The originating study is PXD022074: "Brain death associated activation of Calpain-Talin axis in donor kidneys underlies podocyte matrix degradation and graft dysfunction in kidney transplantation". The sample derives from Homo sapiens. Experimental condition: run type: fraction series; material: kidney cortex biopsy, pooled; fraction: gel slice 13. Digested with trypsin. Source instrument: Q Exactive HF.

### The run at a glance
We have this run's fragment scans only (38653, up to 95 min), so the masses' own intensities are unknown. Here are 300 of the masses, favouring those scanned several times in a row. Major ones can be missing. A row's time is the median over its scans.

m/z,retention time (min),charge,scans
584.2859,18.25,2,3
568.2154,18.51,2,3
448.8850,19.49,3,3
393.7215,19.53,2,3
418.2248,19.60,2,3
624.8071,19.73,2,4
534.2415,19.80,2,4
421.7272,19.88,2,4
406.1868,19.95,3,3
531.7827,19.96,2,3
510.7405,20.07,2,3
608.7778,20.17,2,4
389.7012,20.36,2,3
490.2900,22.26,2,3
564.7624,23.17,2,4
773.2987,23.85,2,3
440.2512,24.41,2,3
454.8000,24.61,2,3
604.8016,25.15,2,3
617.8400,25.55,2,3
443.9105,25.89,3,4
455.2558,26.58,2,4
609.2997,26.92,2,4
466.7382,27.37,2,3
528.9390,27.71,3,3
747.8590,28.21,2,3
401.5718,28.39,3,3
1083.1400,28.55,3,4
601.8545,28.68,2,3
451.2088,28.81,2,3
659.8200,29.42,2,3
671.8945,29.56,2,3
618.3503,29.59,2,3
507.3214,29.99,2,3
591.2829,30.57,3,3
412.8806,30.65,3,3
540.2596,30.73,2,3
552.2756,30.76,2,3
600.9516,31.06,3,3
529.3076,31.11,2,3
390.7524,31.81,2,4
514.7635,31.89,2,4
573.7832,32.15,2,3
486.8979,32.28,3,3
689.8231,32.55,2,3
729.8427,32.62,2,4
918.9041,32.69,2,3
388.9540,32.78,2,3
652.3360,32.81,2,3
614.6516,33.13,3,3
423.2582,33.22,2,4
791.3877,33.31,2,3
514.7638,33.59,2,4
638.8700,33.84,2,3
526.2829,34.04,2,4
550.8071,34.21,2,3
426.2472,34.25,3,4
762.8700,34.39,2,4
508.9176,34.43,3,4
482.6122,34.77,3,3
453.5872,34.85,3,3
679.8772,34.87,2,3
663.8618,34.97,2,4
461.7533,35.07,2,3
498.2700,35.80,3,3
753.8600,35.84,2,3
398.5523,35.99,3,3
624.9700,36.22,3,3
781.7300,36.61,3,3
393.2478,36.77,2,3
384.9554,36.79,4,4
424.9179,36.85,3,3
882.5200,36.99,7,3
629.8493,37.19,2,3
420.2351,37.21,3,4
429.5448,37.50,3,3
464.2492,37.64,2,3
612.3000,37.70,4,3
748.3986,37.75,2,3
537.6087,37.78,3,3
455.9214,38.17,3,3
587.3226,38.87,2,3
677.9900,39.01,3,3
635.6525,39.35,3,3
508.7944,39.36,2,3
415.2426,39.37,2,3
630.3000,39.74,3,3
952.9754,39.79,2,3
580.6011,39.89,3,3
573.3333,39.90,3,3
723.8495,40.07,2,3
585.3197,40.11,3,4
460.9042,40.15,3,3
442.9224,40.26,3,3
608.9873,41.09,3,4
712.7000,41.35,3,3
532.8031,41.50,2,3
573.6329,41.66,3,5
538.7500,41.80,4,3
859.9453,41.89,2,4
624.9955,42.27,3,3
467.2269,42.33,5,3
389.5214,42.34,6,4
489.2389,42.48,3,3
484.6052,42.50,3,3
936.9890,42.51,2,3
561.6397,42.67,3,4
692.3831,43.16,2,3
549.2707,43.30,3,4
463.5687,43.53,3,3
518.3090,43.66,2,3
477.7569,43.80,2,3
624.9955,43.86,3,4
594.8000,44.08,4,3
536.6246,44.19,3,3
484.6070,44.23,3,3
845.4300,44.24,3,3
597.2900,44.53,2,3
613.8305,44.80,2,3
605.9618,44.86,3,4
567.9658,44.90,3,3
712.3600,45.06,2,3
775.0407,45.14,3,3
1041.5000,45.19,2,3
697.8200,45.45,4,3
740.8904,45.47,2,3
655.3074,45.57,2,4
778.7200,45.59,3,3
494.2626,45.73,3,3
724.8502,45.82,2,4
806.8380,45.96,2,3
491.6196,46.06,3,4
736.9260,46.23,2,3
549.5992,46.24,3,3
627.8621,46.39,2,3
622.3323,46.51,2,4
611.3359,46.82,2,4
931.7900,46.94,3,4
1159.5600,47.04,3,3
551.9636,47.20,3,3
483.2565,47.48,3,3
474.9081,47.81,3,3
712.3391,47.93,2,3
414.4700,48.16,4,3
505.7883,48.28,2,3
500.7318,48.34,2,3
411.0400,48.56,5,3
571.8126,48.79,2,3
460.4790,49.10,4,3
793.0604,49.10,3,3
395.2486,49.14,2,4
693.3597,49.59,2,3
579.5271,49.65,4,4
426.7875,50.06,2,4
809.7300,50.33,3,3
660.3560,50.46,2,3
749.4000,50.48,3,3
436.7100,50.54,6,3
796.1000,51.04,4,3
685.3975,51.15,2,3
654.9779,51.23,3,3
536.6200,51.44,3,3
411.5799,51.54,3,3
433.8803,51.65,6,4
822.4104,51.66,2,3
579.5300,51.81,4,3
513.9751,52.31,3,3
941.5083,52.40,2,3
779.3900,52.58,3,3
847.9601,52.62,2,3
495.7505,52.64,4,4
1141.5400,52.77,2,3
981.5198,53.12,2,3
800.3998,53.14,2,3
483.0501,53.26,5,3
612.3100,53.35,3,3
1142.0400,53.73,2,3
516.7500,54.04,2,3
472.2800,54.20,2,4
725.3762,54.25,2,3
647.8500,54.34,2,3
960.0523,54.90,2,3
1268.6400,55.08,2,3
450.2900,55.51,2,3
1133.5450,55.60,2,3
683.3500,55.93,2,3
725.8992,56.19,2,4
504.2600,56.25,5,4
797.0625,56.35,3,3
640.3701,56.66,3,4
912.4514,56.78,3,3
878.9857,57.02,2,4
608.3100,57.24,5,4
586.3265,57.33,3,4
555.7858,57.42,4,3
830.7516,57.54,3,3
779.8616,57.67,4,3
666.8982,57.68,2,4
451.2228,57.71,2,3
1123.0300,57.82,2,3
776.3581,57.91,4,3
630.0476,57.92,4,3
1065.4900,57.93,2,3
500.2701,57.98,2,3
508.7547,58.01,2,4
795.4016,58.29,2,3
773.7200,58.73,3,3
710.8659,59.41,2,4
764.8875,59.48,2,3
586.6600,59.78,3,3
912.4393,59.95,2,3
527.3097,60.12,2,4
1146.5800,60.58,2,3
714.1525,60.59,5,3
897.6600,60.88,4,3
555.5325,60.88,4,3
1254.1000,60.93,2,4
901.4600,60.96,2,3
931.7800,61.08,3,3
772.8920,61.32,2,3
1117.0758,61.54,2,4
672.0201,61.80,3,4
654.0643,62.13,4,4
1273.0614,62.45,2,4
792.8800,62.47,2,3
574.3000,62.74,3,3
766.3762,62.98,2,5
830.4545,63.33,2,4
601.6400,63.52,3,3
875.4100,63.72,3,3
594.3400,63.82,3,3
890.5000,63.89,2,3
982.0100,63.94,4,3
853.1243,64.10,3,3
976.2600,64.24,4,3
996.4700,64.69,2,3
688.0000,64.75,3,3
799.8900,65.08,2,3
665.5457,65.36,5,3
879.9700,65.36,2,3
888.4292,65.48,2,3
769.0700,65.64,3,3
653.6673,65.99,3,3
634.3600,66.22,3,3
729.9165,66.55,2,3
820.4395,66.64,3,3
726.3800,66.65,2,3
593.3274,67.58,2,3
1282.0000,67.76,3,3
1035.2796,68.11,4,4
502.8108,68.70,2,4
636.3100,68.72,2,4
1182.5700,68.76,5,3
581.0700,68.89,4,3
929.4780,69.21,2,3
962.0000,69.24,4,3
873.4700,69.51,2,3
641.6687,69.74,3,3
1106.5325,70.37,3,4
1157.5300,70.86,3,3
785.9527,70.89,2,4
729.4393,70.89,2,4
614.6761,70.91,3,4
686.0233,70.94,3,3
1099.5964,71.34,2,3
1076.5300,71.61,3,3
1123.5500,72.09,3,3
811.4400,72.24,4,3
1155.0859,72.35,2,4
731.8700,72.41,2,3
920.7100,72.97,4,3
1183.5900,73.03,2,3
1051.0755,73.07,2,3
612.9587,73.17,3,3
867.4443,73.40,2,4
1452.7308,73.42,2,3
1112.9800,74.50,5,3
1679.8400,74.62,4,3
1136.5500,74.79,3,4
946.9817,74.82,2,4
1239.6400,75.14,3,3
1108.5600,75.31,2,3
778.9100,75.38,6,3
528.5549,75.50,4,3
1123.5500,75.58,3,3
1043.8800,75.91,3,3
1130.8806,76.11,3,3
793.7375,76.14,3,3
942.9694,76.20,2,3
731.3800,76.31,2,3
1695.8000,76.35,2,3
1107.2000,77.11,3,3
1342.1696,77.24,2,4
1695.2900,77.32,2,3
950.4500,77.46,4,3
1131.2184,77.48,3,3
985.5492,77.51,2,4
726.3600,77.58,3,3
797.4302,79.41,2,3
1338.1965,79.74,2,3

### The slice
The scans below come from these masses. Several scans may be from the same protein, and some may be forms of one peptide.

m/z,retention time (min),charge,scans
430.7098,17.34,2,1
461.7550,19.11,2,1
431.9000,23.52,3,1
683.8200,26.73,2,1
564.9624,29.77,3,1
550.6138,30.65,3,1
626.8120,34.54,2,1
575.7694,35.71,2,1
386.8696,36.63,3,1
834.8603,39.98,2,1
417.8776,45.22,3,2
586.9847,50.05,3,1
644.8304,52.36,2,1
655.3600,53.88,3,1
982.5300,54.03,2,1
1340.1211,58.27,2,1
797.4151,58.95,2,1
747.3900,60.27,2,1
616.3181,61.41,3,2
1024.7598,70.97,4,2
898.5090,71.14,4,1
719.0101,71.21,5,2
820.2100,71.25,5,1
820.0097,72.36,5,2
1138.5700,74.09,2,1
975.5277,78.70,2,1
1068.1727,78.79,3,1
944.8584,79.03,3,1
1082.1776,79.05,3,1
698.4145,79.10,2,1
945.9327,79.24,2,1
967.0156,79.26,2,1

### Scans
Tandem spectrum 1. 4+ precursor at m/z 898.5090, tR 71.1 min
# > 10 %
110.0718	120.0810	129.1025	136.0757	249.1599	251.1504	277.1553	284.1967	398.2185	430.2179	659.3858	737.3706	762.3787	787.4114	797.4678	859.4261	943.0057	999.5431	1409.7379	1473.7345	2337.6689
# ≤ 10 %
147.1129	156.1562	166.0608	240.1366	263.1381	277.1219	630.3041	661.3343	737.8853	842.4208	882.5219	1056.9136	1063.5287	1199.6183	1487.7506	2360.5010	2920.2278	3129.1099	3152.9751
What each peak is: 661.3343 y6, 762.3787 y7, 859.4261 y8, 430.2179 y8^2+, 1473.7345 y14, 737.3706 y14^2+, 943.0057 y18^2+, 999.5431 y19^2+, 277.1553 b2, 797.4678 b14^2+, 882.5219 b16^2+, 1409.7379 y14-CH4SO, 249.1599 a2, 251.1504 internal HL, 284.1967 internal IIG, 110.0718 H immonium, 120.0810 F immonium, 136.0757 Y immonium
Call: YIFPAHLQKPTLAIIGLIKPLGSM[Oxidation]IPTGETQAR (90%)

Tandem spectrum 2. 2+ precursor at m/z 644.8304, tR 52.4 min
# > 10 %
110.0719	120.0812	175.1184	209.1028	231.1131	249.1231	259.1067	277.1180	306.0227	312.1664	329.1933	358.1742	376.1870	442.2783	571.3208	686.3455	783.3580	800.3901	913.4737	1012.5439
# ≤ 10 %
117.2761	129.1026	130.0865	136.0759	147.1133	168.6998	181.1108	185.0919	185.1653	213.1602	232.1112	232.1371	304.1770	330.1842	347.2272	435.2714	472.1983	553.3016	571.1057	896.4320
What each peak is: 175.1184 y1, 232.1371 y2, 329.1933 y3, 442.2783 y4, 571.3208 y5, 686.3455 y6, 800.3901 y7, 913.4737 y8, 1012.5439 y9, 277.1180 b2, 376.1870 b3, 312.1664 y3-NH3, 783.3580 y7-NH3, 259.1067 b2-H2O, 358.1742 b3-H2O, 249.1231 a2, 185.1653 internal VL-CO, 213.1602 internal VL, 120.0812 F immonium
Call: EFVLNDELPGR (99%)

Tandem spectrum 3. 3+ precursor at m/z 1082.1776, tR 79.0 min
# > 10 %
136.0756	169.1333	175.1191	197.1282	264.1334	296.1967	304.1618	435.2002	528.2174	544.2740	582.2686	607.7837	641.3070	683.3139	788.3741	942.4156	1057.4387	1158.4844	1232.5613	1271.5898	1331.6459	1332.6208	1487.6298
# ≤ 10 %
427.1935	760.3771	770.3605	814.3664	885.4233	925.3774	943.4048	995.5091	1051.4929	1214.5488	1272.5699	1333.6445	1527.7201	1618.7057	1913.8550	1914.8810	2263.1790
What each peak is: 175.1191 y1, 304.1618 y2, 435.2002 y3, 582.2686 y4, 683.3139 y5, 814.3664 y6, 942.4156 y7, 1057.4387 y8, 1158.4844 y9, 1271.5898 y10, 1487.6298 y12, 1618.7057 y13, 1913.8550 y16, 528.2174 b5, 641.3070 b6, 788.3741 b7, 885.4233 b8, 1232.5613 b11, 1331.6459 b12, 925.3774 y7-NH3, 770.3605 b7-H2O, 1051.4929 b10-H2O, 1214.5488 b11-H2O, 607.7837 b11-H2O^2+, 760.3771 a7, 169.1333 internal VP-CO, 197.1282 internal VP, 296.1967 internal VPV, 544.2740 internal PPSYV, 136.0756 Y immonium
Call: [Acetyl]-HSGGFIFPPSYVPVVMSELTDQMTFMER (65%)

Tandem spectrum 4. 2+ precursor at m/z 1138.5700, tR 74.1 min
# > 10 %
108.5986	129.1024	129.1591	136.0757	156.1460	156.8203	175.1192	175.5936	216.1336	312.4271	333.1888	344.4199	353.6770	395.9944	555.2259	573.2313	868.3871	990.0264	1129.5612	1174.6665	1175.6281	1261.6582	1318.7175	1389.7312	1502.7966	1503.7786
What each peak is: none made
Call: not identified

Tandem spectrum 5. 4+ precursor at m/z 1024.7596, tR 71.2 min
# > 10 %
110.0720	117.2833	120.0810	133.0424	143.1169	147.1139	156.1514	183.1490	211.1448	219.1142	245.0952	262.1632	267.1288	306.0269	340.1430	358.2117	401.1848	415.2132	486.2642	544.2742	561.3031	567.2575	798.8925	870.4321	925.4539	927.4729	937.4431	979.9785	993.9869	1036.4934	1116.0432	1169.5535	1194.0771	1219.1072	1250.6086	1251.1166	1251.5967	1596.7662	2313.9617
What each peak is: 147.1139 y1, 415.2132 y3, 925.4539 y8, 1596.7662 y14, 798.8925 y14^2+, 219.1142 b2, 937.4431 b18^2+, 993.9869 b19^2+, 1116.0432 b21^2+, 1194.0771 b23^2+, 1250.6086 b24^2+, 1036.4934 y9-NH3, 183.1490 internal IP-CO, 211.1448 internal IP, 245.0952 internal PM[Oxidation], 340.1430 internal AHM, 358.2117 internal PLF, 401.1848 internal PM[Oxidation]VG, 544.2742 internal PLFAD, 110.0720 H immonium, 120.0810 F immonium, 1251.1166 b24^2+ isotope
Call: AFITHGGAN[Deamidated]GIYEAIYHGIPM[Oxidation]VGIPLFADQPDNIAHMK (45%)

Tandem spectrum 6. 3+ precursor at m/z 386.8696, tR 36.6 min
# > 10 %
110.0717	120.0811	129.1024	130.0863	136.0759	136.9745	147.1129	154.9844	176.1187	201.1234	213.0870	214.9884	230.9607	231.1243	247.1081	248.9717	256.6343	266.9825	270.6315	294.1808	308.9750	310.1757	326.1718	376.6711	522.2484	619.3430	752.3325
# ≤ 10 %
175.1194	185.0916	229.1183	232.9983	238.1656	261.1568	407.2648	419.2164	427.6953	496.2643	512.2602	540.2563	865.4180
What each peak is: 147.1129 y1, 294.1808 y2, 407.2648 y3, 619.3430 y5, 310.1757 y5^2+, 540.2563 b4, 270.6315 b4^2+, 752.3325 b6, 376.6711 b6^2+, 865.4180 b7, 129.1024 y1-H2O, 130.0863 y1-NH3, 522.2484 b4-H2O, 247.1081 a2, 512.2602 a4, 185.0916 internal PD-CO, 201.1234 internal DI-CO, 213.0870 internal PD, 229.1183 internal DI, 261.1568 internal IF, 326.1718 internal PDI, 110.0717 H immonium, 120.0811 F immonium, 136.0759 Y immonium
Call: [Gln->pyro-Glu]-QYKHPDIFK (99%)

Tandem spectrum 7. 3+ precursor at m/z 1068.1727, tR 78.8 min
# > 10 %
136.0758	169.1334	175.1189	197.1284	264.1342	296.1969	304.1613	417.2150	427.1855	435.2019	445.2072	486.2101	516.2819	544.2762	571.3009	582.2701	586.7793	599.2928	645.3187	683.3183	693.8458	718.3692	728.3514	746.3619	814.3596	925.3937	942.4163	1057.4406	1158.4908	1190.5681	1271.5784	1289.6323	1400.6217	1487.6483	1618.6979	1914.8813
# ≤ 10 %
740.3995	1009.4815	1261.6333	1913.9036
What each peak is: 175.1189 y1, 304.1613 y2, 435.2019 y3, 582.2701 y4, 683.3183 y5, 814.3596 y6, 942.4163 y7, 1057.4406 y8, 1158.4908 y9, 1271.5784 y10, 1400.6217 y11, 1487.6483 y12, 1618.6979 y13, 486.2101 b5, 599.2928 b6, 746.3619 b7, 1190.5681 b11, 1289.6323 b12, 645.3187 b12^2+, 693.8458 b13^2+, 925.3937 y7-NH3, 728.3514 b7-H2O, 1009.4815 b10-H2O, 586.7793 b11-H2O^2+, 571.3009 a6, 718.3692 a7, 1261.6333 a12, 169.1334 internal VP-CO, 197.1284 internal VP, 296.1969 internal VPV, 417.2150 internal VVMS, 445.2072 internal PPSY, 544.2762 internal PPSYV, 136.0758 Y immonium
Call: HSGGFIFPPSYVPVVMSELTDQMTFMER (99%)

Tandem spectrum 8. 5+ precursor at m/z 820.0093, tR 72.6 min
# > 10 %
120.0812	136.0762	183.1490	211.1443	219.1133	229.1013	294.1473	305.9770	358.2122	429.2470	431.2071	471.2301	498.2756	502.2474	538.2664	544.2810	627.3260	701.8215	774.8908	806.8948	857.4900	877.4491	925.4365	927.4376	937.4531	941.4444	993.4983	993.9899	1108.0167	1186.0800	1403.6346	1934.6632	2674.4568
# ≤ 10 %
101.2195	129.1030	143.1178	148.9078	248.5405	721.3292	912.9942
What each peak is: 294.1473 y2, 431.2071 y3, 502.2474 y4, 941.4444 y8, 471.2301 y8^2+, 701.8215 y12^2+, 806.8948 y14^2+, 538.2664 y14^3+, 219.1133 b2, 627.3260 b6, 927.4376 b10, 1403.6346 b14, 937.4531 b18^2+, 993.9899 b19^2+, 1108.0167 b21^2+, 1186.0800 b23^2+, 129.1030 y1-H2O, 877.4491 y8-CH4SO, 774.8908 y14-CH4SO^2+, 183.1490 internal IP-CO, 211.1443 internal IP, 229.1013 internal PM, 358.2122 internal PLF, 429.2470 internal PLFA, 498.2756 internal PMVGI, 544.2810 internal PLFAD, 120.0812 F immonium, 136.0762 Y immonium
Call: AFITHGGAN[Deamidated]GIYEAIYHGIPMVGIPLFADQPDNIAHM[Oxidation]K (80%)

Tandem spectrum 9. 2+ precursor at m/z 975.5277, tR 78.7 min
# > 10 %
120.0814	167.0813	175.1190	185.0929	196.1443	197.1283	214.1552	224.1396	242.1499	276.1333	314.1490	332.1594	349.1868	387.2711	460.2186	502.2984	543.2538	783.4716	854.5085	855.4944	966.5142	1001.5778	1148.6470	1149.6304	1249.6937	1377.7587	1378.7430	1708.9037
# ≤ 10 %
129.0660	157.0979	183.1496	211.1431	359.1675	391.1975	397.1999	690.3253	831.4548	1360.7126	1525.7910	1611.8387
What each peak is: 175.1190 y1, 387.2711 y3, 502.2984 y4, 783.4716 y7, 854.5085 y8, 1001.5778 y9, 1148.6470 y10, 1249.6937 y11, 1377.7587 y12, 1611.8387 y14, 1708.9037 y15, 242.1499 b2, 224.1396 b2-H2O, 214.1552 a2, 966.5142 parent-H2O^2+, 157.0979 internal PS-CO, 167.0813 internal PS-H2O, 183.1496 internal LP-CO, 185.0929 internal PS, 211.1431 internal LP, 276.1333 internal FQ, 314.1490 internal PSF-H2O, 332.1594 internal PSF, 460.2186 internal PSFQ, 120.0814 F immonium
Call: QLPSFQTFFAPALDVIR (99%)

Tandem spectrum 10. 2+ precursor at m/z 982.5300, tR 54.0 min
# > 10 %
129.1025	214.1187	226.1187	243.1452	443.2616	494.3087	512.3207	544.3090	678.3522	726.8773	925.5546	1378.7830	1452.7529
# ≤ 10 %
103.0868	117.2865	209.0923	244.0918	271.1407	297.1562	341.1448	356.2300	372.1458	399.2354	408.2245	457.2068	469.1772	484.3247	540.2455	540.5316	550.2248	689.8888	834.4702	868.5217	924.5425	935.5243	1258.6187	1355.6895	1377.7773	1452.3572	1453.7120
What each peak is: 1355.6895 y12, 678.3522 y12^2+, 1452.7529 y13, 726.8773 y13^2+, 271.1407 b3, 399.2354 b4, 512.3207 b5, 494.3087 b5-H2O, 129.1025 a2, 243.1452 a3, 484.3247 a5, 356.2300 internal NKL
Call: GVNKLPPPSVMIEEINAR (60%)
Likely also present: VNAGDQPGADLGPLITPQAK/2 at m/z 981.52, with 214.1187 b2, 443.2616 y4, 457.2068 b5, 544.3090 y5, 1377.7773 y14

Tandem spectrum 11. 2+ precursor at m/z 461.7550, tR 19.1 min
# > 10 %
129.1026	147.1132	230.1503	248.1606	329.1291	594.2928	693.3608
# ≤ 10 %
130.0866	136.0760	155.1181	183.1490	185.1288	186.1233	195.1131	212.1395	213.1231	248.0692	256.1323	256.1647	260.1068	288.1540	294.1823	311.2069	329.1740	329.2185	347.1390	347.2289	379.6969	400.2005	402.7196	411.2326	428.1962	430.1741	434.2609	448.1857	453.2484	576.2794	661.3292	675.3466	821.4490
What each peak is: 147.1132 y1, 248.1606 y2, 347.2289 y3, 434.2609 y4, 594.2928 y5, 693.3608 y6, 821.4490 y7, 411.2326 y7^2+, 230.1503 b2, 329.2185 b3, 576.2794 b5, 675.3466 b6, 129.1026 y1-H2O, 130.0866 y1-NH3, 402.7196 y7-NH3^2+, 212.1395 b2-H2O, 213.1231 b2-NH3, 311.2069 b3-H2O, 329.1740 b6-H2O^2+, 379.6969 b7-H2O^2+, 248.0692 internal C[Carbamidomethyl]S, 260.1068 internal VC[Carbamidomethyl], 288.1540 internal SVT, 329.1291 internal VC[Carbamidomethyl]S-H2O, 347.1390 internal VC[Carbamidomethyl]S, 448.1857 internal C[Carbamidomethyl]SVT
Call: TKVC[Carbamidomethyl]SVTK (99%)

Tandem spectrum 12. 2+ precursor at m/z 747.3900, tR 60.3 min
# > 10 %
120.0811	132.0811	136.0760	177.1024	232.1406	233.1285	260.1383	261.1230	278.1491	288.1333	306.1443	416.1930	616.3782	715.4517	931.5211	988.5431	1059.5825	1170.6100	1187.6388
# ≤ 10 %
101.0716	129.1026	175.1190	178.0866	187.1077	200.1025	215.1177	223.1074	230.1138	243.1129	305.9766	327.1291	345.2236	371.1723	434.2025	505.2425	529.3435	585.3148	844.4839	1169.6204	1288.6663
What each peak is: 175.1190 y1, 931.5211 y7, 1059.5825 y8, 1187.6388 y9, 306.1443 b3, 434.2025 b4, 1169.6204 y9-H2O, 1170.6100 y9-NH3, 585.3148 y9-H2O^2+, 288.1333 b3-H2O, 416.1930 b4-H2O, 278.1491 a3, 101.0716 Q immonium, 136.0760 Y immonium
Call: AYAQQLTEWARR at M+1 (65%)

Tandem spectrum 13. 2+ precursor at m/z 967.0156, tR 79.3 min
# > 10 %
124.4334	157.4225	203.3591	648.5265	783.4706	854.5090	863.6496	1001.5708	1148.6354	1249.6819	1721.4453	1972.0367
Relative to scan 9, the neutral mass is about 17.02 Da lighter. Shared peaks include scan 9's y7, y8, y9, y10 and y11.
What each peak is: 783.4706 y7, 854.5090 y8, 1001.5708 y9, 1148.6354 y10, 1249.6819 y11
Call: [Gln->pyro-Glu]-QLPSFQTFFAPALDVIR (90%)

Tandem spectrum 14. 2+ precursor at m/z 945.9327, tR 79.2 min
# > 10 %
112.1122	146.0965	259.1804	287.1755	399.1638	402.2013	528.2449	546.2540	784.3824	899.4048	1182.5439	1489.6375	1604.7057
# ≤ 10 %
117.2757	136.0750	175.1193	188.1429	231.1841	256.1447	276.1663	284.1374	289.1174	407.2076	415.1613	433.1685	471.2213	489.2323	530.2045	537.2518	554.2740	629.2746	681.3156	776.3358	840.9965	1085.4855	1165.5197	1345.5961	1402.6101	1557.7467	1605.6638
What each peak is: 175.1193 y1, 276.1663 y2, 407.2076 y3, 554.2740 y4, 784.3824 y6, 899.4048 y7, 1085.4855 y8, 1182.5439 y9, 1345.5961 y10, 1402.6101 y11, 1489.6375 y12, 1604.7057 y13, 287.1755 b2, 402.2013 b3, 489.2323 b4, 546.2540 b5, 537.2518 y4-NH3, 1165.5197 y9-NH3, 471.2213 b4-H2O, 528.2449 b5-H2O, 112.1122 a1, 259.1804 a2, 256.1447 internal PW-CO, 284.1374 internal PW, 399.1638 internal PWD, 530.2045 internal PWDM, 629.2746 internal PWDMV, 136.0750 Y immonium
Call: [Delta:H(2)C(2)]-IFDSGYPWDMVFMTR (90%)

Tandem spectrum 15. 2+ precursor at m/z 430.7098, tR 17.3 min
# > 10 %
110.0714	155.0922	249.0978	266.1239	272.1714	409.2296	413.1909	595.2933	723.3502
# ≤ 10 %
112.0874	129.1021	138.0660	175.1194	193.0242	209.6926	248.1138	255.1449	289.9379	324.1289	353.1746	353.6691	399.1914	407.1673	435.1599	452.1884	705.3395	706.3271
What each peak is: 175.1194 y1, 272.1714 y2, 409.2296 y3, 595.2933 y5, 723.3502 y6, 266.1239 b2, 452.1884 b4, 255.1449 y2-NH3, 705.3395 y6-H2O, 706.3271 y6-NH3, 353.1746 y6-H2O^2+, 353.6691 y6-NH3^2+, 248.1138 b2-H2O, 249.0978 b2-NH3, 435.1599 b4-NH3, 324.1289 internal GEH, 110.0714 H immonium, 112.0874 R-NH3 immonium
Call: HQGEHPR (99%)

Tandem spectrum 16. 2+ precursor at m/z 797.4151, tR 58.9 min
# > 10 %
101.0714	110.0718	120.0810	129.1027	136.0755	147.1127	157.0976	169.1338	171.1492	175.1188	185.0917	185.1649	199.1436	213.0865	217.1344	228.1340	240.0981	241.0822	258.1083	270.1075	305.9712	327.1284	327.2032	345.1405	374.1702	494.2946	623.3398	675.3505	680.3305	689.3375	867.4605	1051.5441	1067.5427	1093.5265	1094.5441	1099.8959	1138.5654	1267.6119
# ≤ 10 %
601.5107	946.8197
What each peak is: 147.1127 y1, 494.2946 y4, 623.3398 y5, 867.4605 y7, 1051.5441 y9, 1138.5654 y10, 1267.6119 y11, 199.1436 b2, 327.2032 b3, 129.1027 y1-H2O, 689.3375 y12-H2O^2+, 171.1492 a2, 157.0976 internal SP-CO, 185.0917 internal SP, 228.1340 internal VQ, 240.0981 internal QE-H2O, 258.1083 internal QE, 327.1284 internal QES-H2O, 345.1405 internal QES, 374.1702 internal PFE, 101.0714 Q immonium, 120.0810 F immonium
Call: VVQESPSPFESFLK (99%)

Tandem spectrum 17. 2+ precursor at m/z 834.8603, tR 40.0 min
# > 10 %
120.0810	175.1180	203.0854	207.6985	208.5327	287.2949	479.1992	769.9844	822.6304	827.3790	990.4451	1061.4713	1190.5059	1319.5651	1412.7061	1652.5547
What each peak is: 175.1180 y1, 827.3790 y6, 990.4451 y7, 1061.4713 y8, 1190.5059 y9, 1319.5651 y10, 203.0854 b2, 479.1992 b4, 120.0810 F immonium
Call: AMFEEAYSNYC[Carbamidomethyl]KR (99%)

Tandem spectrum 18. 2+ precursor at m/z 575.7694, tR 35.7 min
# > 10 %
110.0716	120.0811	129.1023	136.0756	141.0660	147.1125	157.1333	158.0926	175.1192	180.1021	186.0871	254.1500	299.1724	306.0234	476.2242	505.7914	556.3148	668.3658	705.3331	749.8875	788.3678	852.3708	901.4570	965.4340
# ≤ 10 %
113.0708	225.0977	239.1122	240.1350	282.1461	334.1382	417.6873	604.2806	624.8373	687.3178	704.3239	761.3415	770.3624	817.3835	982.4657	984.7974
What each peak is: 175.1192 y1, 476.2242 y3, 604.2806 y4, 705.3331 y5, 852.3708 y6, 965.4340 y7, 186.0871 b2, 299.1724 b3, 687.3178 y5-H2O, 788.3678 y6-CH4SO, 417.6873 y6-H2O^2+, 901.4570 y7-CH4SO, 282.1461 b3-NH3, 158.0926 a2
Call: NAIM[Oxidation]TQWDR (99%)

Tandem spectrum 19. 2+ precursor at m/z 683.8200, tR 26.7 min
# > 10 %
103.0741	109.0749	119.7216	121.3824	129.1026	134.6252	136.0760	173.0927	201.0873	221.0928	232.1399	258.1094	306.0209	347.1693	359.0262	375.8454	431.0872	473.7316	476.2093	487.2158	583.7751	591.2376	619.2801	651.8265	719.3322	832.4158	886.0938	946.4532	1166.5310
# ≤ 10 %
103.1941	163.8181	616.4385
What each peak is: 232.1399 y2, 347.1693 y3, 476.2093 y4, 591.2376 y5, 719.3322 y6, 832.4158 y7, 946.4532 y8, 473.7316 y8^2+, 1166.5310 y10, 583.7751 y10^2+, 201.0873 b2, 258.1094 b3, 173.0927 a2, 221.0928 internal GY, 136.0760 Y immonium
Call: AEGYNLKDEDGR (90%)

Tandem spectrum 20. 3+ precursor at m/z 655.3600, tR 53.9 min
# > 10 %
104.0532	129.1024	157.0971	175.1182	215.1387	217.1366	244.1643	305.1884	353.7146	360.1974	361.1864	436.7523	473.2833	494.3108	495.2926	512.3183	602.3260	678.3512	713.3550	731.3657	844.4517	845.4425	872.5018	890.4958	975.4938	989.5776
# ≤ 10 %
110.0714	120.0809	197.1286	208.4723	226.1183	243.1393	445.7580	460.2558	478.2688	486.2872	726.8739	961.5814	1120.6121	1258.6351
What each peak is: 175.1182 y1, 360.1974 y3, 473.2833 y4, 602.3260 y5, 731.3657 y6, 844.4517 y7, 975.4938 y8, 1258.6351 y11, 678.3512 y12^2+, 726.8739 y13^2+, 157.0971 b2, 512.3183 b5, 305.1884 b6^2+, 353.7146 b7^2+, 890.4958 b9, 445.7580 b9^2+, 989.5776 b10, 495.2926 b10^2+, 1120.6121 b11, 713.3550 y6-H2O, 494.3108 b5-H2O, 872.5018 b9-H2O, 436.7523 b9-H2O^2+, 486.2872 b10-H2O^2+, 129.1024 a2, 961.5814 a10, 104.0532 M immonium
Call: GVNKLPPPSVMIEEINAR (99%)

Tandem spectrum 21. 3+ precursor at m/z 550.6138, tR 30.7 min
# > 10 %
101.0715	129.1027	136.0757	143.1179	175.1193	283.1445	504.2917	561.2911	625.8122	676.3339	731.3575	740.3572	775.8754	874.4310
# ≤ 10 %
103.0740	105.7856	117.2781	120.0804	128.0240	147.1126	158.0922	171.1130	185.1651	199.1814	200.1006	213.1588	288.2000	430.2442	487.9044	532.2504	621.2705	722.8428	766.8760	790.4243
What each peak is: 175.1193 y1, 430.2442 y7^2+, 561.2911 y9^2+, 625.8122 y10^2+, 740.3572 y12^2+, 775.8754 y13^2+, 171.1130 b2, 676.3339 b6, 158.0922 y1-NH3, 731.3575 y12-H2O^2+, 766.8760 y13-H2O^2+, 143.1179 a2, 101.0715 Q immonium, 120.0804 F immonium
Call: VAQTEFDRQAEVTR (99%)

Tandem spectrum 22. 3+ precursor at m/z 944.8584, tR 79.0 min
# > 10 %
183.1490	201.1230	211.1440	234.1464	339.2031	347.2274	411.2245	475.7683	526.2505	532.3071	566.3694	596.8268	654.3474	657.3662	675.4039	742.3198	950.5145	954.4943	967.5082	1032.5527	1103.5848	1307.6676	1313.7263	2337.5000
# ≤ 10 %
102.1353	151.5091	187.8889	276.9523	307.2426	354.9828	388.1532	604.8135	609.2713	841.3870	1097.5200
What each peak is: 234.1464 y2, 347.2274 y3, 675.4039 y6, 1032.5527 y9, 1103.5848 y10, 1313.7263 y12, 657.3662 y12^2+, 211.1440 b2, 339.2031 b3, 566.3694 b5, 950.5145 b9, 475.7683 b9^2+, 532.3071 b10^2+, 596.8268 b11^2+, 1307.6676 b12, 654.3474 b12^2+, 183.1490 a2, 201.1230 internal LS, 411.2245 internal PLAE, 526.2505 internal PLAED
Call: [Delta:H(2)C(2)]-LAQKVPTADLEDVLPLAEDITNILSK (85%)

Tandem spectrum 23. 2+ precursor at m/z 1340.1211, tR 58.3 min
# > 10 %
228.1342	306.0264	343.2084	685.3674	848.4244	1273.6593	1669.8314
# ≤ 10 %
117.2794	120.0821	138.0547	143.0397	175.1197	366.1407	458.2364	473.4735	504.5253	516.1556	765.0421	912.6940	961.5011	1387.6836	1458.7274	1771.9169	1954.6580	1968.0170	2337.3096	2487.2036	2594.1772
What each peak is: 175.1197 y1, 343.2084 y3, 458.2364 y4, 685.3674 y6, 848.4244 y7, 961.5011 y8, 1273.6593 y11, 1387.6836 y12, 1458.7274 y13, 1669.8314 y15, 228.1342 b3, 120.0821 F immonium
Call: GAVFEGC[Carbamidomethyl]GMTPNANPSQIYNIDPAR (90%)

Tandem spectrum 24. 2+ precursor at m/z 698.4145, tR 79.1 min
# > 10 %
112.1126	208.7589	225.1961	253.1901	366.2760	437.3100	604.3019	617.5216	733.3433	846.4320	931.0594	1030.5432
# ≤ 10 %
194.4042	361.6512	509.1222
What each peak is: 604.3019 y5, 733.3433 y6, 846.4320 y7, 1030.5432 y9, 253.1901 b2, 366.2760 b3, 437.3100 b4, 112.1126 a1, 225.1961 a2
Call: [Delta:H(2)C(2)]-LLIALLESNQQK (85%)

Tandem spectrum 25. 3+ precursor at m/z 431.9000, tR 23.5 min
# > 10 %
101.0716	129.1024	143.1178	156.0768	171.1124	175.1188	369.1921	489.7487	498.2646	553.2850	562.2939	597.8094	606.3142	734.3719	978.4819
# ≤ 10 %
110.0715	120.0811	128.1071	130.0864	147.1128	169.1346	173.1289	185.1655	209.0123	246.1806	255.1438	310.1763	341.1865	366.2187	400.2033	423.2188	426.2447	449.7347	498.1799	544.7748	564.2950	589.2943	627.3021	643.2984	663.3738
What each peak is: 175.1188 y1, 426.2447 y4, 643.2984 y6, 400.2033 y7^2+, 449.7347 y8^2+, 498.2646 y9^2+, 562.2939 y10^2+, 597.8094 y11^2+, 171.1124 b2, 255.1438 y2-NH3, 978.4819 y9-NH3, 489.7487 y9-NH3^2+, 589.2943 y11-NH3^2+, 143.1178 a2, 627.3021 internal PVRGC[Carbamidomethyl]G, 101.0716 Q immonium
Call: VAQPVRGC[Carbamidomethyl]GPPR (99%)

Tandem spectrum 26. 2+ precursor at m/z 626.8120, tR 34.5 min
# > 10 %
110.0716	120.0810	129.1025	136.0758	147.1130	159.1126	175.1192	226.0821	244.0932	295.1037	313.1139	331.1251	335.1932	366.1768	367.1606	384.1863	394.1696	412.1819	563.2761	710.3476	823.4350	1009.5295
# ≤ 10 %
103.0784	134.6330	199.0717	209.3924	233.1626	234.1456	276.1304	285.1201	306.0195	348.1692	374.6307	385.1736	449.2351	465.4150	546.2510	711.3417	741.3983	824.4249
What each peak is: 147.1130 y1, 234.1456 y2, 335.1932 y3, 449.2351 y4, 563.2761 y5, 710.3476 y6, 823.4350 y7, 1009.5295 y9, 244.0932 b2, 331.1251 b3, 129.1025 y1-H2O, 546.2510 y5-NH3, 226.0821 b2-H2O, 313.1139 b3-H2O, 412.1819 b4-H2O, 120.0810 F immonium
Call: ENSVIFNNTSK (99%)

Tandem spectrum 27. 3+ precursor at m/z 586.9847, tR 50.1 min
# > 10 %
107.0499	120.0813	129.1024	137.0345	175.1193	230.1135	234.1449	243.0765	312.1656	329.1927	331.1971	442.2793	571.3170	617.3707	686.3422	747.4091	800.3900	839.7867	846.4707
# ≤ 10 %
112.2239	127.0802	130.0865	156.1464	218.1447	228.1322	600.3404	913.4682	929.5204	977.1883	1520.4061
Against scan 2, this peptide measures about 470.29 Da heavier. Recurring here: scan 2's y1, y3, y4, y5, y6, y7 and y8. Moved by the same mass: scan 2's b2 to 747.4091 (b6 here), b3 to 846.4707 (b7 here).
What each peak is: 175.1193 y1, 329.1927 y3, 442.2793 y4, 571.3170 y5, 686.3422 y6, 800.3900 y7, 913.4682 y8, 230.1135 b2, 600.3404 b5, 747.4091 b6, 846.4707 b7, 312.1656 y3-NH3, 228.1322 internal LN, 120.0813 F immonium
Call: TQLKEFVLNDELPGR (99%)

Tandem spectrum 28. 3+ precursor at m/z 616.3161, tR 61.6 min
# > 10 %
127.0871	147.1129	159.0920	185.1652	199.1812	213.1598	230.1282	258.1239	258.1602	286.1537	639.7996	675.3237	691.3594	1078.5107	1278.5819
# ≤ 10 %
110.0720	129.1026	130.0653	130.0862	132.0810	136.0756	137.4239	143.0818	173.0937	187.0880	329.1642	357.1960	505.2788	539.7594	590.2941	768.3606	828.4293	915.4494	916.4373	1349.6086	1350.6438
What each peak is: 147.1129 y1, 505.2788 y4, 691.3594 y5, 915.4494 y7, 1078.5107 y8, 539.7594 y8^2+, 1278.5819 y10, 639.7996 y10^2+, 675.3237 y11^2+, 768.3606 y12^2+, 213.1598 b2, 129.1026 y1-H2O, 130.0862 y1-NH3, 185.1652 a2, 143.0818 internal AA, 230.1282 internal WA-CO, 258.1239 internal WA, 258.1602 internal VW-CO, 286.1537 internal VW, 110.0720 H immonium, 136.0756 Y immonium, 159.0920 W immonium
Call: VLVWAAEYSHWMNIK (99%)

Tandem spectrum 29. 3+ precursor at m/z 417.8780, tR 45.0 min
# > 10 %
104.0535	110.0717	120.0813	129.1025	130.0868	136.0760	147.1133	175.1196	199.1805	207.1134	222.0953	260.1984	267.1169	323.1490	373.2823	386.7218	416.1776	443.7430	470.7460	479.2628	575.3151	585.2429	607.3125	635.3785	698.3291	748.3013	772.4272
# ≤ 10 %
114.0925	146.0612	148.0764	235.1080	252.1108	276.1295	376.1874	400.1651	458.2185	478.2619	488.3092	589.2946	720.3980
What each peak is: 147.1133 y1, 260.1984 y2, 373.2823 y3, 488.3092 y4, 635.3785 y5, 386.7218 y6^2+, 443.7430 y7^2+, 479.2628 y8^2+, 129.1025 y1-H2O, 130.0868 y1-NH3, 470.7460 y8-NH3^2+, 267.1169 a2, 207.1134 internal YA-CO, 235.1080 internal YA, 252.1108 internal NH, 323.1490 internal ANH, 376.1874 internal FDL, 400.1651 internal HFD, 104.0535 M immonium, 110.0717 H immonium, 120.0813 F immonium, 136.0760 Y immonium
Call: MYANHFDLLK (99%)

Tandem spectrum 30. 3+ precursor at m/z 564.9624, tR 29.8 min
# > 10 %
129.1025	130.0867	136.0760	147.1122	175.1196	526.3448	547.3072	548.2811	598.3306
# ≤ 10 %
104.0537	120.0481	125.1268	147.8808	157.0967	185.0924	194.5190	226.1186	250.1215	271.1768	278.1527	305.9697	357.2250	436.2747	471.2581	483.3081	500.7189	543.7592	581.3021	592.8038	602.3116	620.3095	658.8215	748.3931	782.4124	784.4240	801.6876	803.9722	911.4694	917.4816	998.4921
What each peak is: 147.1122 y1, 278.1527 y2, 620.3095 y5, 748.3931 y6, 911.4694 y7, 998.4921 y8, 548.2811 y9^2+, 483.3081 b4, 598.3306 b5, 782.4124 b7, 658.8215 b11^2+, 129.1025 y1-H2O, 130.0867 y1-NH3, 581.3021 b5-NH3, 592.8038 b10-H2O^2+, 157.0967 internal PS-CO, 185.0924 internal PS, 471.2581 internal KENV, 104.0537 M immonium, 136.0760 Y immonium
Call: RVINDPSYKENVMK (99%)

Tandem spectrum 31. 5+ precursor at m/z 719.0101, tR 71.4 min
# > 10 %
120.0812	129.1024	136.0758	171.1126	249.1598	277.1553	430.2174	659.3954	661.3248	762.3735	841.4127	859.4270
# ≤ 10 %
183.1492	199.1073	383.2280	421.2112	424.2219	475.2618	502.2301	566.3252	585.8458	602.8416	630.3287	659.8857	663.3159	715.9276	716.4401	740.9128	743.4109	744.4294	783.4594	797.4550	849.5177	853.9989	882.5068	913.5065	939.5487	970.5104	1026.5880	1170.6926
The same neutral mass as scan 1, at another charge and at about the same time. The peaks in common include scan 1's b2, b14^2+, b16^2+, y6, y7, y8 and y8^2+.
What each peak is: 475.2618 y4, 661.3248 y6, 762.3735 y7, 859.4270 y8, 430.2174 y8^2+, 277.1553 b2, 424.2219 b3, 970.5104 b8, 740.9128 b13^2+, 797.4550 b14^2+, 853.9989 b15^2+, 882.5068 b16^2+, 841.4127 y8-H2O, 421.2112 y8-H2O^2+, 249.1598 a2, 171.1126 internal IG, 199.1073 internal PT, 383.2280 internal PTLA, 502.2301 internal PLGSM[Oxidation], 120.0812 F immonium, 136.0758 Y immonium
Call: YIFPAHLQKPTLAIIGLIKPLGSM[Oxidation]IPTGETQAR (90%)

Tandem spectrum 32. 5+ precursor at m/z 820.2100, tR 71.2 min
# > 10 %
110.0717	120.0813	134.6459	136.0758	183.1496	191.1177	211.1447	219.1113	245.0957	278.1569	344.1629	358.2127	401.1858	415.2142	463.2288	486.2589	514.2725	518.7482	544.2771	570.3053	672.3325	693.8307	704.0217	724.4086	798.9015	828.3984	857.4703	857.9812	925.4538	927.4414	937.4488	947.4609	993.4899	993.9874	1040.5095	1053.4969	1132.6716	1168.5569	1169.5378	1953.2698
What each peak is: 278.1569 y2, 415.2142 y3, 486.2589 y4, 828.3984 y7, 925.4538 y8, 463.2288 y8^2+, 1053.4969 y9, 1168.5569 y10, 693.8307 y12^2+, 798.9015 y14^2+, 704.0217 y19^3+, 219.1113 b2, 570.3053 b5, 927.4414 b10, 1040.5095 b11, 937.4488 b18^2+, 993.9874 b19^2+, 518.7482 y9-NH3^2+, 191.1177 a2, 183.1496 internal IP-CO, 211.1447 internal IP, 245.0957 internal PM[Oxidation], 344.1629 internal PM[Oxidation]V, 358.2127 internal PLF, 401.1858 internal PM[Oxidation]VG, 514.2725 internal PM[Oxidation]VGI, 544.2771 internal PLFAD, 672.3325 internal PLFADQ, 110.0717 H immonium, 120.0813 F immonium, 136.0758 Y immonium
Call: AFITHGGAN[Deamidated]GIYEAIYHGIPM[Oxidation]VGIPLFADQPDNIAHMK at M+1 (90%)

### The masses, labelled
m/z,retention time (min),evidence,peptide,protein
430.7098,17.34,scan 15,HQGEHPR,FTCD
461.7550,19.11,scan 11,TKVC[Carbamidomethyl]SVTK,FMO1
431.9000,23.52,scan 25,VAQPVRGC[Carbamidomethyl]GPPR,TRIP6
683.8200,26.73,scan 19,AEGYNLKDEDGR,PPP2R2D
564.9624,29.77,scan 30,RVINDPSYKENVMK,UGT2B7
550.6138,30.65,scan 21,VAQTEFDRQAEVTR,SH3GLB2
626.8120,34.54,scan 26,ENSVIFNNTSK,FMO1
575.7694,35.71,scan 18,NAIM[Oxidation]TQWDR,FMO1
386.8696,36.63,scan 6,[Gln->pyro-Glu]-QYKHPDIFK,FMO1
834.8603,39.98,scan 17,AMFEEAYSNYC[Carbamidomethyl]KR,COQ8A
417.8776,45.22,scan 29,MYANHFDLLK,FMO1
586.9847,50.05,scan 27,TQLKEFVLNDELPGR,FMO1
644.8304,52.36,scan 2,EFVLNDELPGR,FMO1
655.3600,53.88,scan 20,GVNKLPPPSVMIEEINAR,FMO1
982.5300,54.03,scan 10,GVNKLPPPSVMIEEINAR (uncertain),"FMO1, if the peptide is right"
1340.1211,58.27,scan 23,GAVFEGC[Carbamidomethyl]GMTPNANPSQIYNIDPAR,SARS2
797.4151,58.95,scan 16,VVQESPSPFESFLK,FMO1
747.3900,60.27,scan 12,AYAQQLTEWARR at M+1 (uncertain),"PACSIN2, if the peptide is right"
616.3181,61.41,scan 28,VLVWAAEYSHWMNIK,UGT2B7
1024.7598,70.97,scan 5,AFITHGGAN[Deamidated]GIYEAIYHGIPM[Oxidation]VGIPLFADQPDNIAHMK (only a guess),"UGT2B7, if the peptide is right"
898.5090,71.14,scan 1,YIFPAHLQKPTLAIIGLIKPLGSM[Oxidation]IPTGETQAR,FMO1
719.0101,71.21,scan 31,YIFPAHLQKPTLAIIGLIKPLGSM[Oxidation]IPTGETQAR,FMO1
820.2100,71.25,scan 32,AFITHGGAN[Deamidated]GIYEAIYHGIPM[Oxidation]VGIPLFADQPDNIAHMK at M+1,UGT2B7
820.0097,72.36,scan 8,AFITHGGAN[Deamidated]GIYEAIYHGIPMVGIPLFADQPDNIAHM[Oxidation]K (uncertain),"UGT2B7, if the peptide is right"
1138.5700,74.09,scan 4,unknown,-
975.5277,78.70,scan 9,QLPSFQTFFAPALDVIR,ESAM
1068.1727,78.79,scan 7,HSGGFIFPPSYVPVVMSELTDQMTFMER,UGT2B7
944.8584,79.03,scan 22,[Delta:H(2)C(2)]-LAQKVPTADLEDVLPLAEDITNILSK,GC
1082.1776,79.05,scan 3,[Acetyl]-HSGGFIFPPSYVPVVMSELTDQMTFMER (uncertain),"UGT2B7, if the peptide is right"
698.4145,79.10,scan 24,[Delta:H(2)C(2)]-LLIALLESNQQK,SARS2
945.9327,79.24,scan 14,[Delta:H(2)C(2)]-IFDSGYPWDMVFMTR,FMO1
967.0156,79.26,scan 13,[Gln->pyro-Glu]-QLPSFQTFFAPALDVIR,ESAM

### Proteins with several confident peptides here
- Scans 1, 2, 6, 11, 14, 16, 18, 20, 26, 27, 29 and 31: 11 peptides of Flavin-containing monooxygenase 1 (FMO1, Q01740). These scans cover residues 93-102, 108-115, 175-183, 224-238, 277-291, 308-318, 355-387, 395-412, 486-494 and 503-516 of its 532 residues. Scan 10 may belong here too.
- Scans 7, 28, 30 and 32: 4 peptides of UDP-glucuronosyltransferase 2B7 (UGT2B7, P16662). These scans cover residues 26-40, 183-210, 370-407 and 431-444 of its 529 residues. Scans 3, 5 and 8 may belong here too.
- Scans 23 and 24: 2 peptides of Serine--tRNA ligase, mitochondrial (SARS2, Q9NP81). These scans cover residues 266-290 and 460-471 of its 518 residues.